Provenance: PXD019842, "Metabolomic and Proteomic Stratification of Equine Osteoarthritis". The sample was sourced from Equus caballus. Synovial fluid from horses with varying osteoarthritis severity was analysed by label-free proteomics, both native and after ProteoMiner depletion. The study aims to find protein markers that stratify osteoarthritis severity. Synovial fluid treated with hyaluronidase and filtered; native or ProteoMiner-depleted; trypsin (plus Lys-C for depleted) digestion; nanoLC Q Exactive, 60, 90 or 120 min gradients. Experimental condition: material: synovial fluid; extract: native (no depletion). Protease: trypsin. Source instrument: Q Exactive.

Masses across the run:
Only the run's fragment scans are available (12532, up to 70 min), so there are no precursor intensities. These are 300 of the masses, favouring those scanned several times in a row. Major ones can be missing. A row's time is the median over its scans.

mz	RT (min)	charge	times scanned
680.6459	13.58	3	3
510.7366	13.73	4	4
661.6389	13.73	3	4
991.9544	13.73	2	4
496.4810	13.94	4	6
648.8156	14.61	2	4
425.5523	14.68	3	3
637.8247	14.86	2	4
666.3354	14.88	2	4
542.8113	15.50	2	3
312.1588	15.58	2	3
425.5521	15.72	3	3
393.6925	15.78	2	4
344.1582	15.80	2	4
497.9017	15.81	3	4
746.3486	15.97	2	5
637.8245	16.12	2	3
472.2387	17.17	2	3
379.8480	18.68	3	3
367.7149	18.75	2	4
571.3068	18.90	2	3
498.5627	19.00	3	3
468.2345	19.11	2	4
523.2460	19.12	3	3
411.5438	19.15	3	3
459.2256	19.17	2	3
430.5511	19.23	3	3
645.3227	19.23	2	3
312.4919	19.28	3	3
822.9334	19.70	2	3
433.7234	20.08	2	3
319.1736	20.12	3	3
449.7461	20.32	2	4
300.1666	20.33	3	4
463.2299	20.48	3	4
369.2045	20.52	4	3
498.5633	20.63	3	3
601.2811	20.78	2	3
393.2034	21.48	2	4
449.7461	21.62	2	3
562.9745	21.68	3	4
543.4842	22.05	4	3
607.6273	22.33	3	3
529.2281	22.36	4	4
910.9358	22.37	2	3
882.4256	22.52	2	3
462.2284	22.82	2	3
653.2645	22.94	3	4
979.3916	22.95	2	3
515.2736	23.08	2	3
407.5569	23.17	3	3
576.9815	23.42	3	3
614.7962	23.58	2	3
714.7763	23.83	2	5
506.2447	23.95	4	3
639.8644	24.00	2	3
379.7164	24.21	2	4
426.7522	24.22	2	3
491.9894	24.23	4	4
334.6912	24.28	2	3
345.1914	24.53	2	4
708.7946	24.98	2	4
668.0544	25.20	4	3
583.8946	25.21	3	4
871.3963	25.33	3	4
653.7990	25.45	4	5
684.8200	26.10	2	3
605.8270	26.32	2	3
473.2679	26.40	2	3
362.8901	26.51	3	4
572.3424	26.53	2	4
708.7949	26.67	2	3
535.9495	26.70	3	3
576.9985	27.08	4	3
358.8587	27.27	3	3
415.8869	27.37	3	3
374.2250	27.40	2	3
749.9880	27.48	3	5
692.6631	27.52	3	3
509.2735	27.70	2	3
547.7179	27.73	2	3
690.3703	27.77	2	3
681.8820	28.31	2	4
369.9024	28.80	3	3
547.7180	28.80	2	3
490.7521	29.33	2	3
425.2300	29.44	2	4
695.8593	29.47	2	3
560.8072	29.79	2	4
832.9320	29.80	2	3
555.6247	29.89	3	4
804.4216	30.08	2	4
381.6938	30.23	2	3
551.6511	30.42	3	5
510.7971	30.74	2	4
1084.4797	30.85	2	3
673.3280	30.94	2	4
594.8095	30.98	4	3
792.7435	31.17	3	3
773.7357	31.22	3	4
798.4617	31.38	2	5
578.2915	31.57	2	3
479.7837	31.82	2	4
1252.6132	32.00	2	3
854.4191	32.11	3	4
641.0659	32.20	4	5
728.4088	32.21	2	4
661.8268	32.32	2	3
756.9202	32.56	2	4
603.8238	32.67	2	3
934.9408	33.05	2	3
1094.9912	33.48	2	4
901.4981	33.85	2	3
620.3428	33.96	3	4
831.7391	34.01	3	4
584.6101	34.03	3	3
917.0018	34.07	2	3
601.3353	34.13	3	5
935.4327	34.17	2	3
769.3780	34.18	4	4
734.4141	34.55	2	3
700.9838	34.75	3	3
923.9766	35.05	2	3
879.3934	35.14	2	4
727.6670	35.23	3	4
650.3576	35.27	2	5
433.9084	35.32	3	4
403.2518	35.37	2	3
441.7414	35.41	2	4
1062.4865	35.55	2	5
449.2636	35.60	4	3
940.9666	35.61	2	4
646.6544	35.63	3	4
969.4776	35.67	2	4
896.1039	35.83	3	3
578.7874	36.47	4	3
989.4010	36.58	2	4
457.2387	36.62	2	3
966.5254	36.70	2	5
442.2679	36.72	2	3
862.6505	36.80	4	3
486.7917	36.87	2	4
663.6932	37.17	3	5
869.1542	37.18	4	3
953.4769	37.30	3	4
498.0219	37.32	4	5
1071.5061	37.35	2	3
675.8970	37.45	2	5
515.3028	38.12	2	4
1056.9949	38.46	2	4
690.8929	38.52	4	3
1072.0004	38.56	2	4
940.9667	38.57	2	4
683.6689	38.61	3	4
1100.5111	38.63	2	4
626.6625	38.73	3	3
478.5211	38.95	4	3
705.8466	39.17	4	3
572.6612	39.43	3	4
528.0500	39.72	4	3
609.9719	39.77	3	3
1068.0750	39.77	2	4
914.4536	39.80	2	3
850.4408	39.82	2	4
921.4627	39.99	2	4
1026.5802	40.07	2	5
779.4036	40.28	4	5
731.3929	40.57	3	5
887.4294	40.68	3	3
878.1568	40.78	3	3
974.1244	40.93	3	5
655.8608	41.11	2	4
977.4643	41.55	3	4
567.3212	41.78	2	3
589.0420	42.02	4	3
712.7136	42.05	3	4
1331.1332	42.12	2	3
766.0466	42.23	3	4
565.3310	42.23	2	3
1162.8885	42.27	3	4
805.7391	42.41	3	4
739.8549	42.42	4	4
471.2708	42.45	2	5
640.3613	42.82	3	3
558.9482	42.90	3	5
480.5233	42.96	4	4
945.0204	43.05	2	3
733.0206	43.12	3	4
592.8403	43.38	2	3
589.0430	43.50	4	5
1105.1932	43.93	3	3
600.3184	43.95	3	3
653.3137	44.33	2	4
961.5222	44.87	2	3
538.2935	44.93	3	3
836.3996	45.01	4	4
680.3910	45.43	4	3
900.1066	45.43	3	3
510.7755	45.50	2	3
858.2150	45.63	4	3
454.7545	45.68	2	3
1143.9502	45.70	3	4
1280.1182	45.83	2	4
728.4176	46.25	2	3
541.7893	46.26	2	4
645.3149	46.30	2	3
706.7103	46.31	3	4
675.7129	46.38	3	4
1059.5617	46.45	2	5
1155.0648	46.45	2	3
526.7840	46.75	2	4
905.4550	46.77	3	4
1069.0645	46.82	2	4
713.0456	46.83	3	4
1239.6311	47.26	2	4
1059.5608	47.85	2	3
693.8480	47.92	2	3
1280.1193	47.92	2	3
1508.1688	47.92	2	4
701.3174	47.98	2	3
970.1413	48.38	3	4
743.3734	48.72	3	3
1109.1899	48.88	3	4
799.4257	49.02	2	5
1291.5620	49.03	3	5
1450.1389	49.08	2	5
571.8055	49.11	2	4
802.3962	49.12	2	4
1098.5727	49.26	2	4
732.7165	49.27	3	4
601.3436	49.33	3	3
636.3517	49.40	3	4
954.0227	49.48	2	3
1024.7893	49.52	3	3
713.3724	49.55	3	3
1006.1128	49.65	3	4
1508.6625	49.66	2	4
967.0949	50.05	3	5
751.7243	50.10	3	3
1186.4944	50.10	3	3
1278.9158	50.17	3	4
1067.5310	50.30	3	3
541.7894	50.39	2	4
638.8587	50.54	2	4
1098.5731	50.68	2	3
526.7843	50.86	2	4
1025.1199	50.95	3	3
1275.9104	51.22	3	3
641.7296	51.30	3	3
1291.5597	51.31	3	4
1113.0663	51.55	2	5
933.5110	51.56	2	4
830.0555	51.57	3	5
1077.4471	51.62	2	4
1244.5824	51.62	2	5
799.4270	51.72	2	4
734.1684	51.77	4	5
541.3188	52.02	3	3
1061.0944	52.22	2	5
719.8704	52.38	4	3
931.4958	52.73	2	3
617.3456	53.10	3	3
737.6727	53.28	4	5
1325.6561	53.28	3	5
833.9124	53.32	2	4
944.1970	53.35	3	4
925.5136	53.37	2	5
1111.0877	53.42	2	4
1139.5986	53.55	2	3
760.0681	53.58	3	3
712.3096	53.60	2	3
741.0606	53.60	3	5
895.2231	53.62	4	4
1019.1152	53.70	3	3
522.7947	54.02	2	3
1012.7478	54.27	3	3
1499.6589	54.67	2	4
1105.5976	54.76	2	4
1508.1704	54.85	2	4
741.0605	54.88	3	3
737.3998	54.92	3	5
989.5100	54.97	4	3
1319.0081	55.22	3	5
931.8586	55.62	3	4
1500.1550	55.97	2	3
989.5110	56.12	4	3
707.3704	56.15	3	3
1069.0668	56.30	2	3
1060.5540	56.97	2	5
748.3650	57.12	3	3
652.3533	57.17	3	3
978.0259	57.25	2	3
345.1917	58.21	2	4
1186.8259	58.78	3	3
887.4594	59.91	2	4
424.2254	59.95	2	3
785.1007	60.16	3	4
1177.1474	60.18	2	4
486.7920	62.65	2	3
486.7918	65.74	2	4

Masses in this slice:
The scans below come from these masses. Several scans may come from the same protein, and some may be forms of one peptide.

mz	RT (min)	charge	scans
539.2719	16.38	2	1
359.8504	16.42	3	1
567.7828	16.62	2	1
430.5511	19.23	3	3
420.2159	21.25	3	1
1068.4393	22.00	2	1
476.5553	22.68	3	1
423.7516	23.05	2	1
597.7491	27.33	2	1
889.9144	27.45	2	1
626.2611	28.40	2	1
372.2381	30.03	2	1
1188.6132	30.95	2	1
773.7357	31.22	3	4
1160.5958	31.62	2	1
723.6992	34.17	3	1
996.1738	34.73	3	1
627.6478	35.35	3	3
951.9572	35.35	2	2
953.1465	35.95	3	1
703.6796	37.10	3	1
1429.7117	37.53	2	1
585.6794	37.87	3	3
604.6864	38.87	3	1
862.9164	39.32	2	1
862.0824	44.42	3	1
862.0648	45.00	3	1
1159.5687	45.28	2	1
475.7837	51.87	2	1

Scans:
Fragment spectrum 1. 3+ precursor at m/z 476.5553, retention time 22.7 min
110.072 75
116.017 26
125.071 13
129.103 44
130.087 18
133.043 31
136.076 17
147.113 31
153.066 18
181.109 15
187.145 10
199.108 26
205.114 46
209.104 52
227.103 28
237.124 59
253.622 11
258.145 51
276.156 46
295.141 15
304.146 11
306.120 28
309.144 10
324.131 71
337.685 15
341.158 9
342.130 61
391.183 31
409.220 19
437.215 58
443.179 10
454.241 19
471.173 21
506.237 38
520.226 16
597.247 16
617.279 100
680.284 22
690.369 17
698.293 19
Likeliest peptide: HADIC[+57.0215]TLPEDEK
Reliability: 0.99
Not ruled out: nothing close
Fragment annotation: imm H at 110.07, y1-18 at 129.10, y1-17 at 130.09, imm C(cam) at 133.04, y1 at 147.11, a2 at 181.11, internal PE-28 at 199.11, b2 at 209.10, internal PE at 227.10, y2-18 at 258.15, y2 at 276.16, b3-18 at 306.12, y5^2+ at 309.14, b3 at 324.13, internal PED at 342.13, y3 at 391.18, a4 at 409.22, b4 at 437.22, internal PEDE at 471.17, y4 at 520.23, b5 at 597.25, y5 at 617.28, b6-18 at 680.28, b6 at 698.29

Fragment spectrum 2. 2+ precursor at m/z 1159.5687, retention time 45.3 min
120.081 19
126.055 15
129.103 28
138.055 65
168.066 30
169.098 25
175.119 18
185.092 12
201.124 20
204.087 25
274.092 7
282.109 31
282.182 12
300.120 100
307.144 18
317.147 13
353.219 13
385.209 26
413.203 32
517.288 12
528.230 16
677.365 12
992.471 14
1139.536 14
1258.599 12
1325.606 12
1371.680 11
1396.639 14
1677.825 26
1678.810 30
Likeliest peptide: DLPSDLPALAADFAEDKEIC[+57.0215]K
Reliability: 0.90
Not ruled out: nothing close
Fragment annotation: imm F at 120.08, y1-18 at 129.10, a2 at 201.12, internal PSD-18 at 282.11, internal LPA at 282.18, internal PSD at 300.12, y2 at 307.14, internal PALA at 353.22, a4 at 385.21, b4 at 413.20, b5 at 528.23, y5 at 677.37, y8 at 992.47, y9 at 1139.54, y11 at 1325.61, y12 at 1396.64, y15 at 1677.83

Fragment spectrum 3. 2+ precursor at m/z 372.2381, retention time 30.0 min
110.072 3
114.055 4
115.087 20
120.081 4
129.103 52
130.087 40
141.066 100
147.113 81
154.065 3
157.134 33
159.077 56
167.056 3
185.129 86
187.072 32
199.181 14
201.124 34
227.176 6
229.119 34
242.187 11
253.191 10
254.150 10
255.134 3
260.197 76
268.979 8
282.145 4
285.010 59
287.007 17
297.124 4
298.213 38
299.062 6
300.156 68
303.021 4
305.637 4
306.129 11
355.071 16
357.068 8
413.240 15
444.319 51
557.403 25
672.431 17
Likeliest peptide: ADIALLK
Reliability: 0.75
Not ruled out: nothing close
Fragment annotation: y1-18 at 129.10, y1-17 at 130.09, y1 at 147.11, internal IA-28 at 157.13, a2 at 159.08, internal IA at 185.13, b2 at 187.07, internal LL-28 at 199.18, internal DI-28 at 201.12, internal LL at 227.18, internal DI at 229.12, y2-18 at 242.19, y2 at 260.20, b3-18 at 282.15, internal IAL at 298.21, b3 at 300.16, internal DIAL at 413.24, y4 at 444.32, y5 at 557.40, y6 at 672.43

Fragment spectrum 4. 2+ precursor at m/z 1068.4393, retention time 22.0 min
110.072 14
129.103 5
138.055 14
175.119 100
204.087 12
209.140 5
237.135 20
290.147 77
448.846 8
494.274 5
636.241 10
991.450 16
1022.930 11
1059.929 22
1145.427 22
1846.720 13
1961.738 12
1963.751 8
Likeliest peptide: VHKEC[+57.0215]C[+57.0215]HGDLLEC[+57.0215]ADDR and a sodium ion in place of a proton (+21.982 Da), position not fixed by the fragments
Reliability: 0.40
Not ruled out: nothing close
Fragment annotation: imm H at 110.07, y1 at 175.12, a2 at 209.14, b2 at 237.14, y2 at 290.15, b4 at 494.27, y5 at 636.24, y8 at 991.45, parent-17^2+ at 1059.93, b9 at 1145.43, b15 at 1846.72

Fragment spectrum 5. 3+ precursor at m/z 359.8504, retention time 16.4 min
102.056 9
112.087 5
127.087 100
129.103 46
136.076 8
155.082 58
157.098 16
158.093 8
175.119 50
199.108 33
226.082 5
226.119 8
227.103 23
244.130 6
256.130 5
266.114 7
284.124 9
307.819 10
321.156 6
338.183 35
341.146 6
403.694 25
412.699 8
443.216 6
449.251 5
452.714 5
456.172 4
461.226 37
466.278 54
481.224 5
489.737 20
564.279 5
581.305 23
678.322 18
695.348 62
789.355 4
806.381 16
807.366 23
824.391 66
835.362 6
Likeliest peptide: VGPENDKYR
Reliability: 0.99
Not ruled out: nothing close
Fragment annotation: imm E at 102.06, imm R-17 at 112.09, internal GP-28 at 127.09, a2 at 129.10, imm Y at 136.08, internal GP at 155.08, b2 at 157.10, y1-17 at 158.09, y1 at 175.12, internal PE-28 at 199.11, internal PE at 227.10, internal DK at 244.13, internal GPE-18 at 266.11, internal GPE at 284.12, y7^3+ at 307.82, y2-17 at 321.16, y2 at 338.18, internal PEN at 341.15, y6-18^2+ at 403.69, y6^2+ at 412.70, y3-17 at 449.25, y7-17^2+ at 452.71, internal PEND at 456.17, y7^2+ at 461.23, y3 at 466.28, y8-17^2+ at 481.22, y8^2+ at 489.74, y4-17 at 564.28, y4 at 581.31, y5-17 at 678.32, y5 at 695.35, y6-18 at 806.38, y6-17 at 807.37, y6 at 824.39

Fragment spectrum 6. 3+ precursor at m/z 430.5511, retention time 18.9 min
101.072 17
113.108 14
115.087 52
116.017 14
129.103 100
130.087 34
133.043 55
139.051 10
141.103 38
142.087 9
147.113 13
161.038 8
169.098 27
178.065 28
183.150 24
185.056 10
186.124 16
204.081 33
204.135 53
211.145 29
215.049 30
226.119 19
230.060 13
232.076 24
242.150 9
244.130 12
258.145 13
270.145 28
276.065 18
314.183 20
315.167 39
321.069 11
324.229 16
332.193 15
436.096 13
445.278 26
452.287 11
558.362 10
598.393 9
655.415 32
Likeliest peptide: unidentified

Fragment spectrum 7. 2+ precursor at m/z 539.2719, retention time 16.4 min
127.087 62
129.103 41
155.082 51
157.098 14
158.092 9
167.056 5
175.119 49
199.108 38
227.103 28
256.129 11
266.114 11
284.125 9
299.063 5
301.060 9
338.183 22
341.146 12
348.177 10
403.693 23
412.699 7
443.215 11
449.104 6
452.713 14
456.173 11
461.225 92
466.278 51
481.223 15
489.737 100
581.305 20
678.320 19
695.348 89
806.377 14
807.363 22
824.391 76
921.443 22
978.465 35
The same neutral mass as scan 5, in a different charge state and at about the same time. Shared peaks include that scan's y2, y3, y4, y5, y6, y6^2+, y7^2+ and y8^2+.
Likeliest peptide: VGPENDKYR
Reliability: 0.99
Not ruled out: nothing close
Fragment annotation: internal GP-28 at 127.09, a2 at 129.10, internal GP at 155.08, b2 at 157.10, y1-17 at 158.09, y1 at 175.12, internal PE-28 at 199.11, internal PE at 227.10, internal GPE-18 at 266.11, internal GPE at 284.13, y2 at 338.18, internal PEN at 341.15, y5^2+ at 348.18, y6-18^2+ at 403.69, y6^2+ at 412.70, y7-17^2+ at 452.71, internal PEND at 456.17, y7^2+ at 461.23, y3 at 466.28, y8-17^2+ at 481.22, y8^2+ at 489.74, y4 at 581.31, y5-17 at 678.32, y5 at 695.35, y6-18 at 806.38, y6-17 at 807.36, y6 at 824.39, y7 at 921.44, y8 at 978.47

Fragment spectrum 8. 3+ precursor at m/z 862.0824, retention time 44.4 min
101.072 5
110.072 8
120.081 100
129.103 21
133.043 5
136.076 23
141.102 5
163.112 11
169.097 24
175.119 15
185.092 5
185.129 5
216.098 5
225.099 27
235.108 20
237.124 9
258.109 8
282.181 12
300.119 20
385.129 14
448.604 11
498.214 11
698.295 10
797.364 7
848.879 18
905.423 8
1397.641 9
Likeliest peptide: SHC[+57.0215]IAEVKEDDLPSDLPALAADFA
Reliability: 0.90
Not ruled out: nothing close
Fragment annotation: imm H at 110.07, imm F at 120.08, imm C(cam) at 133.04, internal PA-28 at 141.10, internal PA at 169.10, internal PS at 185.09, internal IA at 185.13, b2 at 225.10, y2 at 237.12, internal AAD at 258.11, internal LPA at 282.18, internal PSD at 300.12, b3 at 385.13, b4 at 498.21, b6 at 698.30, b7 at 797.36, b15^2+ at 848.88, b16^2+ at 905.42, b12 at 1397.64

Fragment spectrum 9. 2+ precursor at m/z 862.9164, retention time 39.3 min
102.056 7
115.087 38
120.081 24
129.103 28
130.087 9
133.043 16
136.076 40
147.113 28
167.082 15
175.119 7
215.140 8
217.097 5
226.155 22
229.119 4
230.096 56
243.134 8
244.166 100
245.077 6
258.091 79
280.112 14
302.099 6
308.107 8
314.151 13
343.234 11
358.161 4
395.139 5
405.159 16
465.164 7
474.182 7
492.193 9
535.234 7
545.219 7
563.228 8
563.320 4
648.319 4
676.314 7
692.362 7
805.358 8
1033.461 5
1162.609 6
Likeliest peptide: PC[+57.0215]FSALELDEGYVPK
Reliability: 0.99
Not ruled out: nothing close
Fragment annotation: imm E at 102.06, imm F at 120.08, y1-18 at 129.10, y1-17 at 130.09, imm C(cam) at 133.04, imm Y at 136.08, y1 at 147.11, internal LE-28 at 215.14, y2-18 at 226.16, internal LD at 229.12, a2 at 230.10, internal LE at 243.13, y2 at 244.17, internal DE at 245.08, b2 at 258.09, internal C[+57.0215]F-28 at 280.11, internal DEG at 302.10, internal C[+57.0215]F at 308.11, y3 at 343.23, internal ELD at 358.16, internal C[+57.0215]FS at 395.14, b3 at 405.16, internal DEGY at 465.16, b4-18 at 474.18, b4 at 492.19, a5 at 535.23, b5-18 at 545.22, b5 at 563.23, y5 at 563.32, a6 at 648.32, b6 at 676.31, y6 at 692.36, b7 at 805.36, b9 at 1033.46, y10 at 1162.61

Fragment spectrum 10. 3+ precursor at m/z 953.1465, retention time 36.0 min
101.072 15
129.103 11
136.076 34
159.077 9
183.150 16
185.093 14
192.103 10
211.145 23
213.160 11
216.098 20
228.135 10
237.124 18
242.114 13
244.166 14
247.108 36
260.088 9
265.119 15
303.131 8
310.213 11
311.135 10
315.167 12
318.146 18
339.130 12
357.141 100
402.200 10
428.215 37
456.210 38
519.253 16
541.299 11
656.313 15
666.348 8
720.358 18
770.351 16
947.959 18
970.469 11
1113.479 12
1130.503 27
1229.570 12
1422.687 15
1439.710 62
Likeliest peptide: YTASSQVLLPSGDVPLVC[+57.0215]TVNHSNGNK
Reliability: 0.90
Not ruled out: nothing close
Fragment annotation: imm Q at 101.07, y1-18 at 129.10, imm Y at 136.08, internal AS at 159.08, internal LP-28 at 183.15, internal PS at 185.09, internal LP at 211.15, internal VL at 213.16, internal SQ at 216.10, internal QV at 228.14, a2 at 237.12, internal PSG at 242.11, b2-18 at 247.11, internal SGD at 260.09, b2 at 265.12, internal SSQ at 303.13, internal VPL at 310.21, internal SQV at 315.17, b3-18 at 318.15, internal PSGD at 357.14, internal SSQV at 402.20, internal PSGDV at 456.21, y5 at 519.25, y6 at 656.31, y13^2+ at 720.36, y7 at 770.35, y18^2+ at 947.96, y9 at 970.47, y10-17 at 1113.48, y10 at 1130.50, y11 at 1229.57, y13-17 at 1422.69, y13 at 1439.71

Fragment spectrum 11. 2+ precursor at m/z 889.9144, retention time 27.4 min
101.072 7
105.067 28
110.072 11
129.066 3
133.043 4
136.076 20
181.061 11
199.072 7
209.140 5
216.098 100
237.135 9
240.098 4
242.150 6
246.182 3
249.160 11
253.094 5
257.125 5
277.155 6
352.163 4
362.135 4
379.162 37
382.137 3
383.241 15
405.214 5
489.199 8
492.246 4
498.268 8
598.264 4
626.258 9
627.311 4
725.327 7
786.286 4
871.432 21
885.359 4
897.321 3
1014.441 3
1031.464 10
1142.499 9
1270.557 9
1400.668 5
Likeliest peptide: SQYLQQC[+57.0215]PFEDHVK
Reliability: 0.99
Not ruled out: nothing close
Fragment annotation: imm Q at 101.07, imm H at 110.07, imm C(cam) at 133.04, imm Y at 136.08, b2-17 at 199.07, internal HV-28 at 209.14, b2 at 216.10, internal HV at 237.14, internal LQ at 242.15, y2 at 246.18, internal YL-28 at 249.16, internal DH at 253.09, internal QQ at 257.13, internal YL at 277.16, internal DHV at 352.16, b3-17 at 362.14, b3 at 379.16, internal EDH at 382.14, y3 at 383.24, internal QYL at 405.21, internal PFED at 489.20, b4 at 492.25, y4 at 498.27, internal PFEDH at 626.26, y5 at 627.31, internal PFEDHV at 725.33, y7 at 871.43, y8-17 at 1014.44, y8 at 1031.46, y9-17 at 1142.50, y10-17 at 1270.56, y11 at 1400.67

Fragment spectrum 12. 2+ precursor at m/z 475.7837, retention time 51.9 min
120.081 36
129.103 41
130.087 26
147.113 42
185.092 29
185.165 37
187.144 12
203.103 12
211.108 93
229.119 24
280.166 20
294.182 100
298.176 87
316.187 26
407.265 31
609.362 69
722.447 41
Likeliest peptide: [+42.0106]-SVLTTLFK
Reliability: 0.99
Not ruled out: nothing close
Fragment annotation: imm F at 120.08, y1-18 at 129.10, y1-17 at 130.09, y1 at 147.11, internal TT-18 at 185.09, internal TT at 203.10, b2-18 at 211.11, b2 at 229.12, y2 at 294.18, internal LTT-18 at 298.18, internal LTT at 316.19, y3 at 407.27, y5 at 609.36, y6 at 722.45

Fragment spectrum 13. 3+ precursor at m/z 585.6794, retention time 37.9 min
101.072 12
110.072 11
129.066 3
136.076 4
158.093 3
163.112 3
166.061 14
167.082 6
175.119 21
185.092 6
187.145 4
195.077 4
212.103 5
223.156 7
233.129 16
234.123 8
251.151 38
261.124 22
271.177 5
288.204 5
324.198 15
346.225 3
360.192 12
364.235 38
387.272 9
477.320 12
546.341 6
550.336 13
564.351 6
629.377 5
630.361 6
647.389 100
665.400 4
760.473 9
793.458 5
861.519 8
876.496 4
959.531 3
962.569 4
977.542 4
Likeliest peptide: IHLISTQTTIPYVLR
Reliability: 0.99
Not ruled out: nothing close
Fragment annotation: imm Q at 101.07, imm H at 110.07, imm Y at 136.08, y1-17 at 158.09, y1 at 175.12, a2 at 223.16, internal PY-28 at 233.13, b2 at 251.15, internal PY at 261.12, y2-17 at 271.18, y2 at 288.20, y5^2+ at 324.20, b3-18 at 346.23, internal PYV at 360.19, b3 at 364.24, y3 at 387.27, b4 at 477.32, b5-18 at 546.34, y4 at 550.34, b5 at 564.35, y5-17 at 630.36, y5 at 647.39, b6 at 665.40, y6 at 760.47, b7 at 793.46, y7 at 861.52, b8-18 at 876.50, y8 at 962.57, b9-18 at 977.54

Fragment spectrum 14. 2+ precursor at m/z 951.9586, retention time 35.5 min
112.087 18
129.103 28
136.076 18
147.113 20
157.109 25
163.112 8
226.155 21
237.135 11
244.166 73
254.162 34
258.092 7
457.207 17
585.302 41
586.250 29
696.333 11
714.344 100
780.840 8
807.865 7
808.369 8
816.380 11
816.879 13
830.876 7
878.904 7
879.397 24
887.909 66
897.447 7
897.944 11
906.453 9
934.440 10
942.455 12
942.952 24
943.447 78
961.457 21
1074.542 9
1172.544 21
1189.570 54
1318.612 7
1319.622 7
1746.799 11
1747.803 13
Likeliest peptide: unassigned

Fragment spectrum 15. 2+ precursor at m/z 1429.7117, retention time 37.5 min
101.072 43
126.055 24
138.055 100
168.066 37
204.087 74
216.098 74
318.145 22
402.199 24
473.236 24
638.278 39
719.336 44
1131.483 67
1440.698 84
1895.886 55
Likeliest peptide: YTASSQVLLPSGDVPLVC[+57.0215]TVNHSN[+0.9840]GNK
Reliability: 0.20
Not ruled out: YTASSQVLLPSGDVPLVC[+57.0215]TVNHSNGN[+0.9840]K, probability 0.20; YTASSQVLLPSGDVPLVC[+57.0215]TVN[+0.9840]HSNGNK, probability 0.15
Too few site-determining ions to place the modification firmly.
Fragment annotation (best match): imm Q at 101.07, internal SQ at 216.10, b3-18 at 318.15, internal SSQV at 402.20, b6 at 638.28, b7-18 at 719.34, y10 at 1131.48, y13 at 1440.70, y18 at 1895.89

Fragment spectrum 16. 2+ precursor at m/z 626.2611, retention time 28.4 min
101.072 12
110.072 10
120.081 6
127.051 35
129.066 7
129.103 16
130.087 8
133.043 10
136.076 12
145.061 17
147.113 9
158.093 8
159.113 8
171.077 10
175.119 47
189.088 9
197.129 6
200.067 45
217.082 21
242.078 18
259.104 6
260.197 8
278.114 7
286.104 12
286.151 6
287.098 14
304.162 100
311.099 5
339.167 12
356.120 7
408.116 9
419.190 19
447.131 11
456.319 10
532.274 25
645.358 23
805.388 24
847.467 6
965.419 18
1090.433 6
Likeliest peptide: [+57.0215]-DNC[+57.0215]C[+57.0215]ILDER
Reliability: 0.70
Not ruled out: nothing close
Fragment annotation: imm C(cam) at 133.04, a1 at 145.06, y1-17 at 158.09, y1 at 175.12, a2 at 259.10, y2-18 at 286.15, b2 at 287.10, y2 at 304.16, y3 at 419.19, b3 at 447.13, y4 at 532.27, y5 at 645.36, y6 at 805.39, y7 at 965.42

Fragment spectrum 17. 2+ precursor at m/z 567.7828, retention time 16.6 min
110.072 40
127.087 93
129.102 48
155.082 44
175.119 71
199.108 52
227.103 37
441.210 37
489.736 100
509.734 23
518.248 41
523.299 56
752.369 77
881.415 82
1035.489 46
Against scan 5, the neutral mass is about 57.02 Da heavier. The peaks in common include that scan's y1. Shifted by that mass, divided by the ion's charge: that scan's y3 to 523.30, y5 to 752.37, y6 to 881.42, y6^2+ to 441.21, y7^2+ to 489.74.
Likeliest peptide: VGPENDK[+57.0215]YR
Reliability: 0.70
Not ruled out: nothing close
Fragment annotation: internal GP-28 at 127.09, a2 at 129.10, internal GP at 155.08, y1 at 175.12, internal PE-28 at 199.11, internal PE at 227.10, y6^2+ at 441.21, y7^2+ at 489.74, y8-17^2+ at 509.73, y8^2+ at 518.25, y3 at 523.30, y5 at 752.37, y6 at 881.42, y8 at 1035.49

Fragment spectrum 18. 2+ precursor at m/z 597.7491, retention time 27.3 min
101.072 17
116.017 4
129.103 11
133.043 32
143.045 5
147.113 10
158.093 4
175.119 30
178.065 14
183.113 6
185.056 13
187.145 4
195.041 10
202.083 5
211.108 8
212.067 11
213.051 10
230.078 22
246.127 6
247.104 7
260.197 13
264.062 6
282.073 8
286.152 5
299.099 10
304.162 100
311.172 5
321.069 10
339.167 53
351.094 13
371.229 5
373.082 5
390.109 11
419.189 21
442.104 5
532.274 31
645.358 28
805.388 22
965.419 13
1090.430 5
Likeliest peptide: DNC[+57.0215]C[+57.0215]ILDER
Reliability: 0.99
Not ruled out: nothing close
Fragment annotation: imm C(cam) at 133.04, y1-17 at 158.09, y1 at 175.12, a2 at 202.08, b2-18 at 212.07, b2-17 at 213.05, b2 at 230.08, y2-18 at 286.15, y2 at 304.16, internal C[+57.0215]C[+57.0215] at 321.07, b3-17 at 373.08, b3 at 390.11, y3 at 419.19, y4 at 532.27, y5 at 645.36, y6 at 805.39, y7 at 965.42

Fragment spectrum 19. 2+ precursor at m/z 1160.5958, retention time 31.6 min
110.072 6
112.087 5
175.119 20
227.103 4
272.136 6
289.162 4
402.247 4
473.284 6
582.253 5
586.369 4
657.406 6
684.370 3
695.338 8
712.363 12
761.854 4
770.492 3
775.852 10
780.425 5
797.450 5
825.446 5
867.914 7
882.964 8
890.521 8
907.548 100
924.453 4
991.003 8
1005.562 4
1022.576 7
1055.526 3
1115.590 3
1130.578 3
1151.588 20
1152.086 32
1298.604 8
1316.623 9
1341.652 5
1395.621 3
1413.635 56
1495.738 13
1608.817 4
Likeliest peptide: LPESERLPC[+57.0215]SEN[+0.9840]HLALALNR
Reliability: 0.99
Not ruled out: nothing close
Fragment annotation: imm H at 110.07, imm R-17 at 112.09, y1 at 175.12, internal PE at 227.10, y2-17 at 272.14, y2 at 289.16, y3 at 402.25, y4 at 473.28, y5 at 586.37, y6 at 657.41, a6 at 684.37, b6-17 at 695.34, b6 at 712.36, y7 at 770.49, b13^2+ at 775.85, a7 at 797.45, b7 at 825.45, b15^2+ at 867.91, y15^2+ at 882.96, y8-17 at 890.52, y8 at 907.55, b16^2+ at 924.45, y17^2+ at 991.00, y9 at 1022.58, y18^2+ at 1055.53, parent-18^2+ at 1151.59, parent-17^2+ at 1152.09, b11 at 1298.60, b12-18 at 1395.62, b12 at 1413.64, y13 at 1495.74, y14 at 1608.82

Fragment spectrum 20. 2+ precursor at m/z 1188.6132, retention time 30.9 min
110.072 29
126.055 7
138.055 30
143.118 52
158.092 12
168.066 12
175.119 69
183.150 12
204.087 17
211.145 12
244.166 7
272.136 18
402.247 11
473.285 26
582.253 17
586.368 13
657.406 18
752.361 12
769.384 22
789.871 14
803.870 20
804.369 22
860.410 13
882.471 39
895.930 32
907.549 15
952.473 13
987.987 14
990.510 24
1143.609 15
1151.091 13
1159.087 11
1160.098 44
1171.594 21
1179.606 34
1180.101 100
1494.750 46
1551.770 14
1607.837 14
Compared with scan 19, the neutral mass is about 56.03 Da heavier. The peaks in common include that scan's y1, y3, y4, y5, y6 and y8. Shifted by that mass, divided by the ion's charge: that scan's b13^2+ to 803.87, b15^2+ to 895.93, b16^2+ to 952.47.
Likeliest peptide: LPE[+57.0215]SERLPC[+57.0215]SENHLALALNR
Reliability: 0.55
Not ruled out: LPESE[+57.0215]RLPC[+57.0215]SENHLALALNR, probability 0.10; [+57.0215]-LPESERLPC[+57.0215]SENHLALALNR, probability 0.10
Too few site-determining ions to place the modification firmly.
Fragment annotation (best match): imm H at 110.07, y1-17 at 158.09, y1 at 175.12, a2 at 183.15, b2 at 211.15, y2-17 at 272.14, y3 at 402.25, y4 at 473.29, y5 at 586.37, y6 at 657.41, b6-17 at 752.36, b6 at 769.38, b13^2+ at 803.87, b13^2+ 13C at 804.37, b14^2+ at 860.41, b7 at 882.47, b15^2+ at 895.93, y8 at 907.55, b16^2+ at 952.47, b17^2+ at 987.99, y17^2+ at 990.51, parent-18^2+ at 1179.61, parent-17^2+ at 1180.10, y13 at 1494.75, y14 at 1607.84

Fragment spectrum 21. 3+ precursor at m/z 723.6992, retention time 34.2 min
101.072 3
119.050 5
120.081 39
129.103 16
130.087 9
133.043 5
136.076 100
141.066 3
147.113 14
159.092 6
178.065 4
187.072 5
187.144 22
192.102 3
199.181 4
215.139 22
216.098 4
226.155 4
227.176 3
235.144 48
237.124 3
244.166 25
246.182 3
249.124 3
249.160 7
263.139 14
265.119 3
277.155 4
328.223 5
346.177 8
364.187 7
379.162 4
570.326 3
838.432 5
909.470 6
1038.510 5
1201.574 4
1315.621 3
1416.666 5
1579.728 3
Likeliest peptide: YVTLIYTNYEAGKEDYVK
Reliability: 0.99
Not ruled out: nothing close
Fragment annotation: y1-18 at 129.10, y1-17 at 130.09, imm Y at 136.08, y1 at 147.11, internal TL-28 at 187.14, internal LI-28 at 199.18, internal TL at 215.14, internal TN at 216.10, internal LI at 227.18, a2 at 235.14, internal YT-28 at 237.12, y2 at 246.18, internal IY-28 at 249.16, b2 at 263.14, internal YT at 265.12, internal IY at 277.16, internal TLI at 328.22, b3-18 at 346.18, b3 at 364.19, internal YTN at 379.16, y7 at 838.43, y8 at 909.47, y9 at 1038.51, y10 at 1201.57, y11 at 1315.62, y12 at 1416.67, y13 at 1579.73

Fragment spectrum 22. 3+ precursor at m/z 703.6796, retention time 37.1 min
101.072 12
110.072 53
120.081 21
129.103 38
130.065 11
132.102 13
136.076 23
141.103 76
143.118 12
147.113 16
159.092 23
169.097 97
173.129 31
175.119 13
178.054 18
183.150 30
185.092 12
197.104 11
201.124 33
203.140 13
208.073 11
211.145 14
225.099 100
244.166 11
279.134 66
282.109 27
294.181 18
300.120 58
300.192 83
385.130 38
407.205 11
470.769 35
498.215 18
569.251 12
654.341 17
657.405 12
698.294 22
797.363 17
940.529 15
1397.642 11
Relative to scan 8, the neutral mass is about 475.21 Da lighter. Recurring here: scan 8's b2, b3, b4, b6, b7 and b12.
Likeliest peptide: SHC[+57.0215]IAEVKEDDLPSDLPAL
Reliability: 0.99
Not ruled out: nothing close
Fragment annotation: imm H at 110.07, y1 at 132.10, a2 at 197.10, y2 at 203.14, b2 at 225.10, internal PSD-18 at 282.11, internal PSD at 300.12, y3 at 300.19, b3 at 385.13, b4 at 498.22, b5 at 569.25, b6 at 698.29, b7 at 797.36, b12 at 1397.64

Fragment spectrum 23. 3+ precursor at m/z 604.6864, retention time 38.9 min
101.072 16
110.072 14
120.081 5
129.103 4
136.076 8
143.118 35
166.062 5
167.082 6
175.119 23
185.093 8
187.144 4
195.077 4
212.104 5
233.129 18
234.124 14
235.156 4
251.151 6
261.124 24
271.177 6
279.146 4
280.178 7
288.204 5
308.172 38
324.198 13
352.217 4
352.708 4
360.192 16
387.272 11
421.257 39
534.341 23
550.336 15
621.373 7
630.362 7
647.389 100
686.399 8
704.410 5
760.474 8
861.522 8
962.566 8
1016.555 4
Relative to scan 13, the neutral mass is about 57.02 Da heavier. The peaks in common include that scan's y2, y3, y4, y5, y5^2+, y6, y7 and y8. Shifted by that mass: that scan's b2 to 308.17, b3 to 421.26, b4 to 534.34, b5 to 621.37.
Likeliest peptide: [+57.0215]-IHLISTQTTIPYVLR
Reliability: 0.65
Not ruled out: IH[+57.0215]LISTQTTIPYVLR, probability 0.10
Too few site-determining ions to place the modification firmly.
Fragment annotation (best match): imm Q at 101.07, imm H at 110.07, imm Y at 136.08, a1 at 143.12, y1 at 175.12, internal PY-28 at 233.13, internal HL at 251.15, internal PY at 261.12, y2-17 at 271.18, a2 at 280.18, y2 at 288.20, b2 at 308.17, y5^2+ at 324.20, b6-18^2+ at 352.71, internal PYV at 360.19, y3 at 387.27, b3 at 421.26, b4 at 534.34, y4 at 550.34, b5 at 621.37, y5-17 at 630.36, y5 at 647.39, b6-18 at 704.41, y6 at 760.47, y7 at 861.52, y8 at 962.57

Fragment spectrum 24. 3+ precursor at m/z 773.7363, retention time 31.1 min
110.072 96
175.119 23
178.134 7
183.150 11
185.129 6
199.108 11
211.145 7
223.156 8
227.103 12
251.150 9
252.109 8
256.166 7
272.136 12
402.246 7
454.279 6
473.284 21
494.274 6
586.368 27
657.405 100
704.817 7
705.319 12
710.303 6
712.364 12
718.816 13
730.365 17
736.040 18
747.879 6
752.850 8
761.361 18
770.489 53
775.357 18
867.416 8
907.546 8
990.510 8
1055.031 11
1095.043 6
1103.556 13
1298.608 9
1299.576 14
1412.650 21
Relative to scan 19, this peptide measures about 0.99 Da lighter. Recurring here: scan 19's b11, y1, y3, y4, y5, y6, y7 and y8. Moved by the same mass, divided by the ion's charge: scan 19's b12 to 1412.65, b13^2+ to 775.36, b15^2+ to 867.42, y17^2+ to 990.51, y18^2+ to 1055.03.
Likeliest peptide: LPESERLPC[+57.0215]SENHLALALNR
Reliability: 0.99
Not ruled out: nothing close
Fragment annotation: imm H at 110.07, y1 at 175.12, a2 at 183.15, internal LA at 185.13, internal PE-28 at 199.11, b2 at 211.15, internal HL-28 at 223.16, internal PE at 227.10, internal HL at 251.15, internal NH at 252.11, internal ALA at 256.17, y2-17 at 272.14, y3 at 402.25, y8^2+ at 454.28, y4 at 473.28, y5 at 586.37, y6 at 657.41, b6 at 712.36, y19^3+ at 736.04, y13^2+ at 747.88, y7 at 770.49, b13^2+ at 775.36, b15^2+ at 867.42, y8 at 907.55, y17^2+ at 990.51, y18^2+ at 1055.03, y19-17^2+ at 1095.04, y19^2+ at 1103.56, b11 at 1298.61, b12 at 1412.65

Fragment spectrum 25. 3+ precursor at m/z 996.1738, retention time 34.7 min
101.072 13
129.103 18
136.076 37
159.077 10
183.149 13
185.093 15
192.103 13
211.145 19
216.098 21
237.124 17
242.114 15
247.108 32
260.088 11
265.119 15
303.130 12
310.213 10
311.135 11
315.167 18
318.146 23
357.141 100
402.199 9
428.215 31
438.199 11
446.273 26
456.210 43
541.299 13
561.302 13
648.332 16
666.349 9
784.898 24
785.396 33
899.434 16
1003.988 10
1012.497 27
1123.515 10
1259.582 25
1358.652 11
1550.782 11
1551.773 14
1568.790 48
Compared with scan 10, the neutral mass is about 129.08 Da heavier. The peaks in common include scan 10's b2. Moved by the same mass: that scan's y5 to 648.33 (y6 here), y6 to 785.40 (y7 here), y7 to 899.43 (y8 here), y10 to 1259.58 (y11 here), y11 to 1358.65 (y12 here).
Likeliest peptide: YTASSQVLLPSGDVPLVC[+57.0215]TVNHSN[+0.9840]GNKK
Reliability: 0.90
Not ruled out: nothing close
Fragment annotation: imm Q at 101.07, y1-18 at 129.10, imm Y at 136.08, internal AS at 159.08, internal LP-28 at 183.15, internal PS at 185.09, internal LP at 211.15, internal SQ at 216.10, a2 at 237.12, internal PSG at 242.11, b2-18 at 247.11, internal SGD at 260.09, b2 at 265.12, internal SSQ at 303.13, internal VPL at 310.21, internal SQV at 315.17, b3-18 at 318.15, internal PSGD at 357.14, internal SSQV at 402.20, y4 at 446.27, internal PSGDV at 456.21, y5 at 561.30, y6 at 648.33, y14^2+ at 784.90, y7 at 785.40, y8 at 899.43, y19-17^2+ at 1003.99, y19^2+ at 1012.50, y11 at 1259.58, y12 at 1358.65, y14-18 at 1550.78, y14-17 at 1551.77, y14 at 1568.79

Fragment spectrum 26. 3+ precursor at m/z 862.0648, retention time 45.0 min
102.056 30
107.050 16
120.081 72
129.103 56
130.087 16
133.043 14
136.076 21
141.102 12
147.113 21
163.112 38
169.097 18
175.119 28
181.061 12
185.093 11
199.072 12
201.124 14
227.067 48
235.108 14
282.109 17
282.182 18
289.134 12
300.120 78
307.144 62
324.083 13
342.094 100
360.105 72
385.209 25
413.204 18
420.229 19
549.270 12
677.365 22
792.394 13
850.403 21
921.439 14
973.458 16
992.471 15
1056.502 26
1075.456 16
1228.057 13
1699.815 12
Likeliest peptide: none found

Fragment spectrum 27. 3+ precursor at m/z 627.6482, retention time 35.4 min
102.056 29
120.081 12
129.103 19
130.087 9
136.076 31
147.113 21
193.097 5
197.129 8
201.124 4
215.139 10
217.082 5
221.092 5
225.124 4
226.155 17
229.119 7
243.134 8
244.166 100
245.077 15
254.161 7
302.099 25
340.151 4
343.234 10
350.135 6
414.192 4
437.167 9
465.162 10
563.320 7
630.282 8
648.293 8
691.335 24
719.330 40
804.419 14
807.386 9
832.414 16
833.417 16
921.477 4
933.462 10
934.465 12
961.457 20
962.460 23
Compared with scan 9, this peptide measures about 156.10 Da heavier. Shared peaks include that scan's y1, y2, y3 and y5. Moved by the same mass: that scan's b2 to 414.19 (b3 here), b4 to 648.29 (b5 here), b5 to 719.33 (b6 here), b6 to 832.41 (b7 here), b7 to 961.46 (b8 here).
Likeliest peptide: RPC[+57.0215]FSALELDEGYVPK
Reliability: 0.99
Not ruled out: nothing close
Fragment annotation: imm E at 102.06, imm F at 120.08, y1-18 at 129.10, y1-17 at 130.09, imm Y at 136.08, y1 at 147.11, internal GY-28 at 193.10, internal VP at 197.13, internal LD-28 at 201.12, internal LE-28 at 215.14, internal DE-28 at 217.08, internal GY at 221.09, internal LE-18 at 225.12, y2-18 at 226.16, internal LD at 229.12, internal LE at 243.13, y2 at 244.17, internal DE at 245.08, b2 at 254.16, internal DEG at 302.10, y3 at 343.23, internal EGY at 350.14, b3 at 414.19, internal DEGY at 465.16, y5 at 563.32, b5-18 at 630.28, b5 at 648.29, a6 at 691.34, b6 at 719.33, a7 at 804.42, y7 at 807.39, b7 at 832.41, b7 13C at 833.42, a8 at 933.46, a8 13C at 934.47, b8 at 961.46, b8 13C at 962.46

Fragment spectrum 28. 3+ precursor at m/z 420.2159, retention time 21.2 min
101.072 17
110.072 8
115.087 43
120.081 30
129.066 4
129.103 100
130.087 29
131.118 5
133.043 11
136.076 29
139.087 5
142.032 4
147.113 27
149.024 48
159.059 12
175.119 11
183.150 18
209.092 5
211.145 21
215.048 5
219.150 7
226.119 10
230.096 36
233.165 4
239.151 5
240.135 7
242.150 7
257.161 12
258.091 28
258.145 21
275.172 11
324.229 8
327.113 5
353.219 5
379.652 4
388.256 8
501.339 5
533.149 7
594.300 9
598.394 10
Likeliest peptide: [+26.0157]-AC[+57.0215]C[+57.0215]DKPLLQK
Reliability: 0.85
Not ruled out: nothing close
Fragment annotation: imm Q at 101.07, y1-18 at 129.10, y1-17 at 130.09, imm C(cam) at 133.04, y1 at 147.11, a2 at 230.10, y2-18 at 257.16, b2 at 258.09, y2-17 at 258.15, y2 at 275.17, internal PLL at 324.23, b6^2+ at 379.65, y3 at 388.26, y4 at 501.34, b4 at 533.15, y5 at 598.39

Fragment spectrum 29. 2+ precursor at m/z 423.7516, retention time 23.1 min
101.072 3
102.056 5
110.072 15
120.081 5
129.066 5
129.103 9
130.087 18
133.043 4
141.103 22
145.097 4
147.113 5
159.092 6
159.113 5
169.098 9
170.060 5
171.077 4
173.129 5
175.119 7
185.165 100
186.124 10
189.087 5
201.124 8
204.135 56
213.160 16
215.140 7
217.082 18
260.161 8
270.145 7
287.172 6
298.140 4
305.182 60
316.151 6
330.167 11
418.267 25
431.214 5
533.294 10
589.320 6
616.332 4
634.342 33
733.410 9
Likeliest peptide: none found

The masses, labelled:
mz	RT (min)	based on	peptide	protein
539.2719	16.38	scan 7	VGPENDKYR	FGG
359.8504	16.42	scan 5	VGPENDKYR	FGG
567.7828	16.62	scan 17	VGPENDK[+57.0215]YR (uncertain)	FGG, if the peptide is right
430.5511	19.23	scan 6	unassigned	-
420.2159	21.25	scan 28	[+26.0157]-AC[+57.0215]C[+57.0215]DKPLLQK	ALB
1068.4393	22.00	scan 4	VHKEC[+57.0215]C[+57.0215]HGDLLEC[+57.0215]ADDR and a sodium ion in place of a proton (+21.982 Da), position not fixed by the fragments (only a guess)	ALB, if the peptide is right
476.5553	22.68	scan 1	HADIC[+57.0215]TLPEDEK	ALB
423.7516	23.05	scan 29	unassigned	-
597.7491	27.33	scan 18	DNC[+57.0215]C[+57.0215]ILDER	FGG
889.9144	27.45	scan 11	SQYLQQC[+57.0215]PFEDHVK	ALB
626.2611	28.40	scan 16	[+57.0215]-DNC[+57.0215]C[+57.0215]ILDER (uncertain)	FGG, if the peptide is right
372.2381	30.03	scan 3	ADIALLK (uncertain)	PLG, if the peptide is right
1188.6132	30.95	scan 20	LPE[+57.0215]SERLPC[+57.0215]SENHLALALNR (uncertain)	ALB, if the peptide is right
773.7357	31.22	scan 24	LPESERLPC[+57.0215]SENHLALALNR	ALB
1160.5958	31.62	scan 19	LPESERLPC[+57.0215]SEN[+0.9840]HLALALNR	ALB
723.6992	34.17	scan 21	YVTLIYTNYEAGKEDYVK	Glutathione S-transferase (F6VSN2)
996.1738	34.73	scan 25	YTASSQVLLPSGDVPLVC[+57.0215]TVNHSN[+0.9840]GNKK	IGHM
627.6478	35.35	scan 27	RPC[+57.0215]FSALELDEGYVPK	ALB
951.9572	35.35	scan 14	unassigned	-
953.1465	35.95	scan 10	YTASSQVLLPSGDVPLVC[+57.0215]TVNHSNGNK	IGHM
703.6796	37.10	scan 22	SHC[+57.0215]IAEVKEDDLPSDLPAL	ALB
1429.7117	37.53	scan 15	YTASSQVLLPSGDVPLVC[+57.0215]TVNHSN[+0.9840]GNK (only a guess)	IGHM, if the peptide is right
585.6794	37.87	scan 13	IHLISTQTTIPYVLR	FGG
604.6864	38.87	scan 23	[+57.0215]-IHLISTQTTIPYVLR (uncertain)	FGG, if the peptide is right
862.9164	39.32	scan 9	PC[+57.0215]FSALELDEGYVPK	ALB
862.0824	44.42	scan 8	SHC[+57.0215]IAEVKEDDLPSDLPALAADFA	ALB
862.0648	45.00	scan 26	unassigned	-
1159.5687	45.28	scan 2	DLPSDLPALAADFAEDKEIC[+57.0215]K	ALB
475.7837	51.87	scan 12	[+42.0106]-SVLTTLFK	CNDP2

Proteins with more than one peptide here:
- Scans 1, 2, 8, 9, 11, 19, 22, 24, 27 and 28: 9 peptides of Albumin (ALB, P35747). These scans cover residues 52-65, 300-340, 463-482, 508-523 and 533-544 of its 607 residues. Scans 4 and 20 may belong here too.
- Scans 5, 7, 13 and 18: 3 peptides of Fibrinogen gamma chain (FGG, F6W2Y1). These scans cover residues 32-40, 266-280 and 300-308 of its 444 residues. Scans 16, 17 and 23 may belong here too.
- Scans 10 and 25: 2 peptides of Ig mu chain C region (IGHM, A0A3Q2H908). These scans cover residues 196-223 of its 601 residues. Scan 15 may belong here too.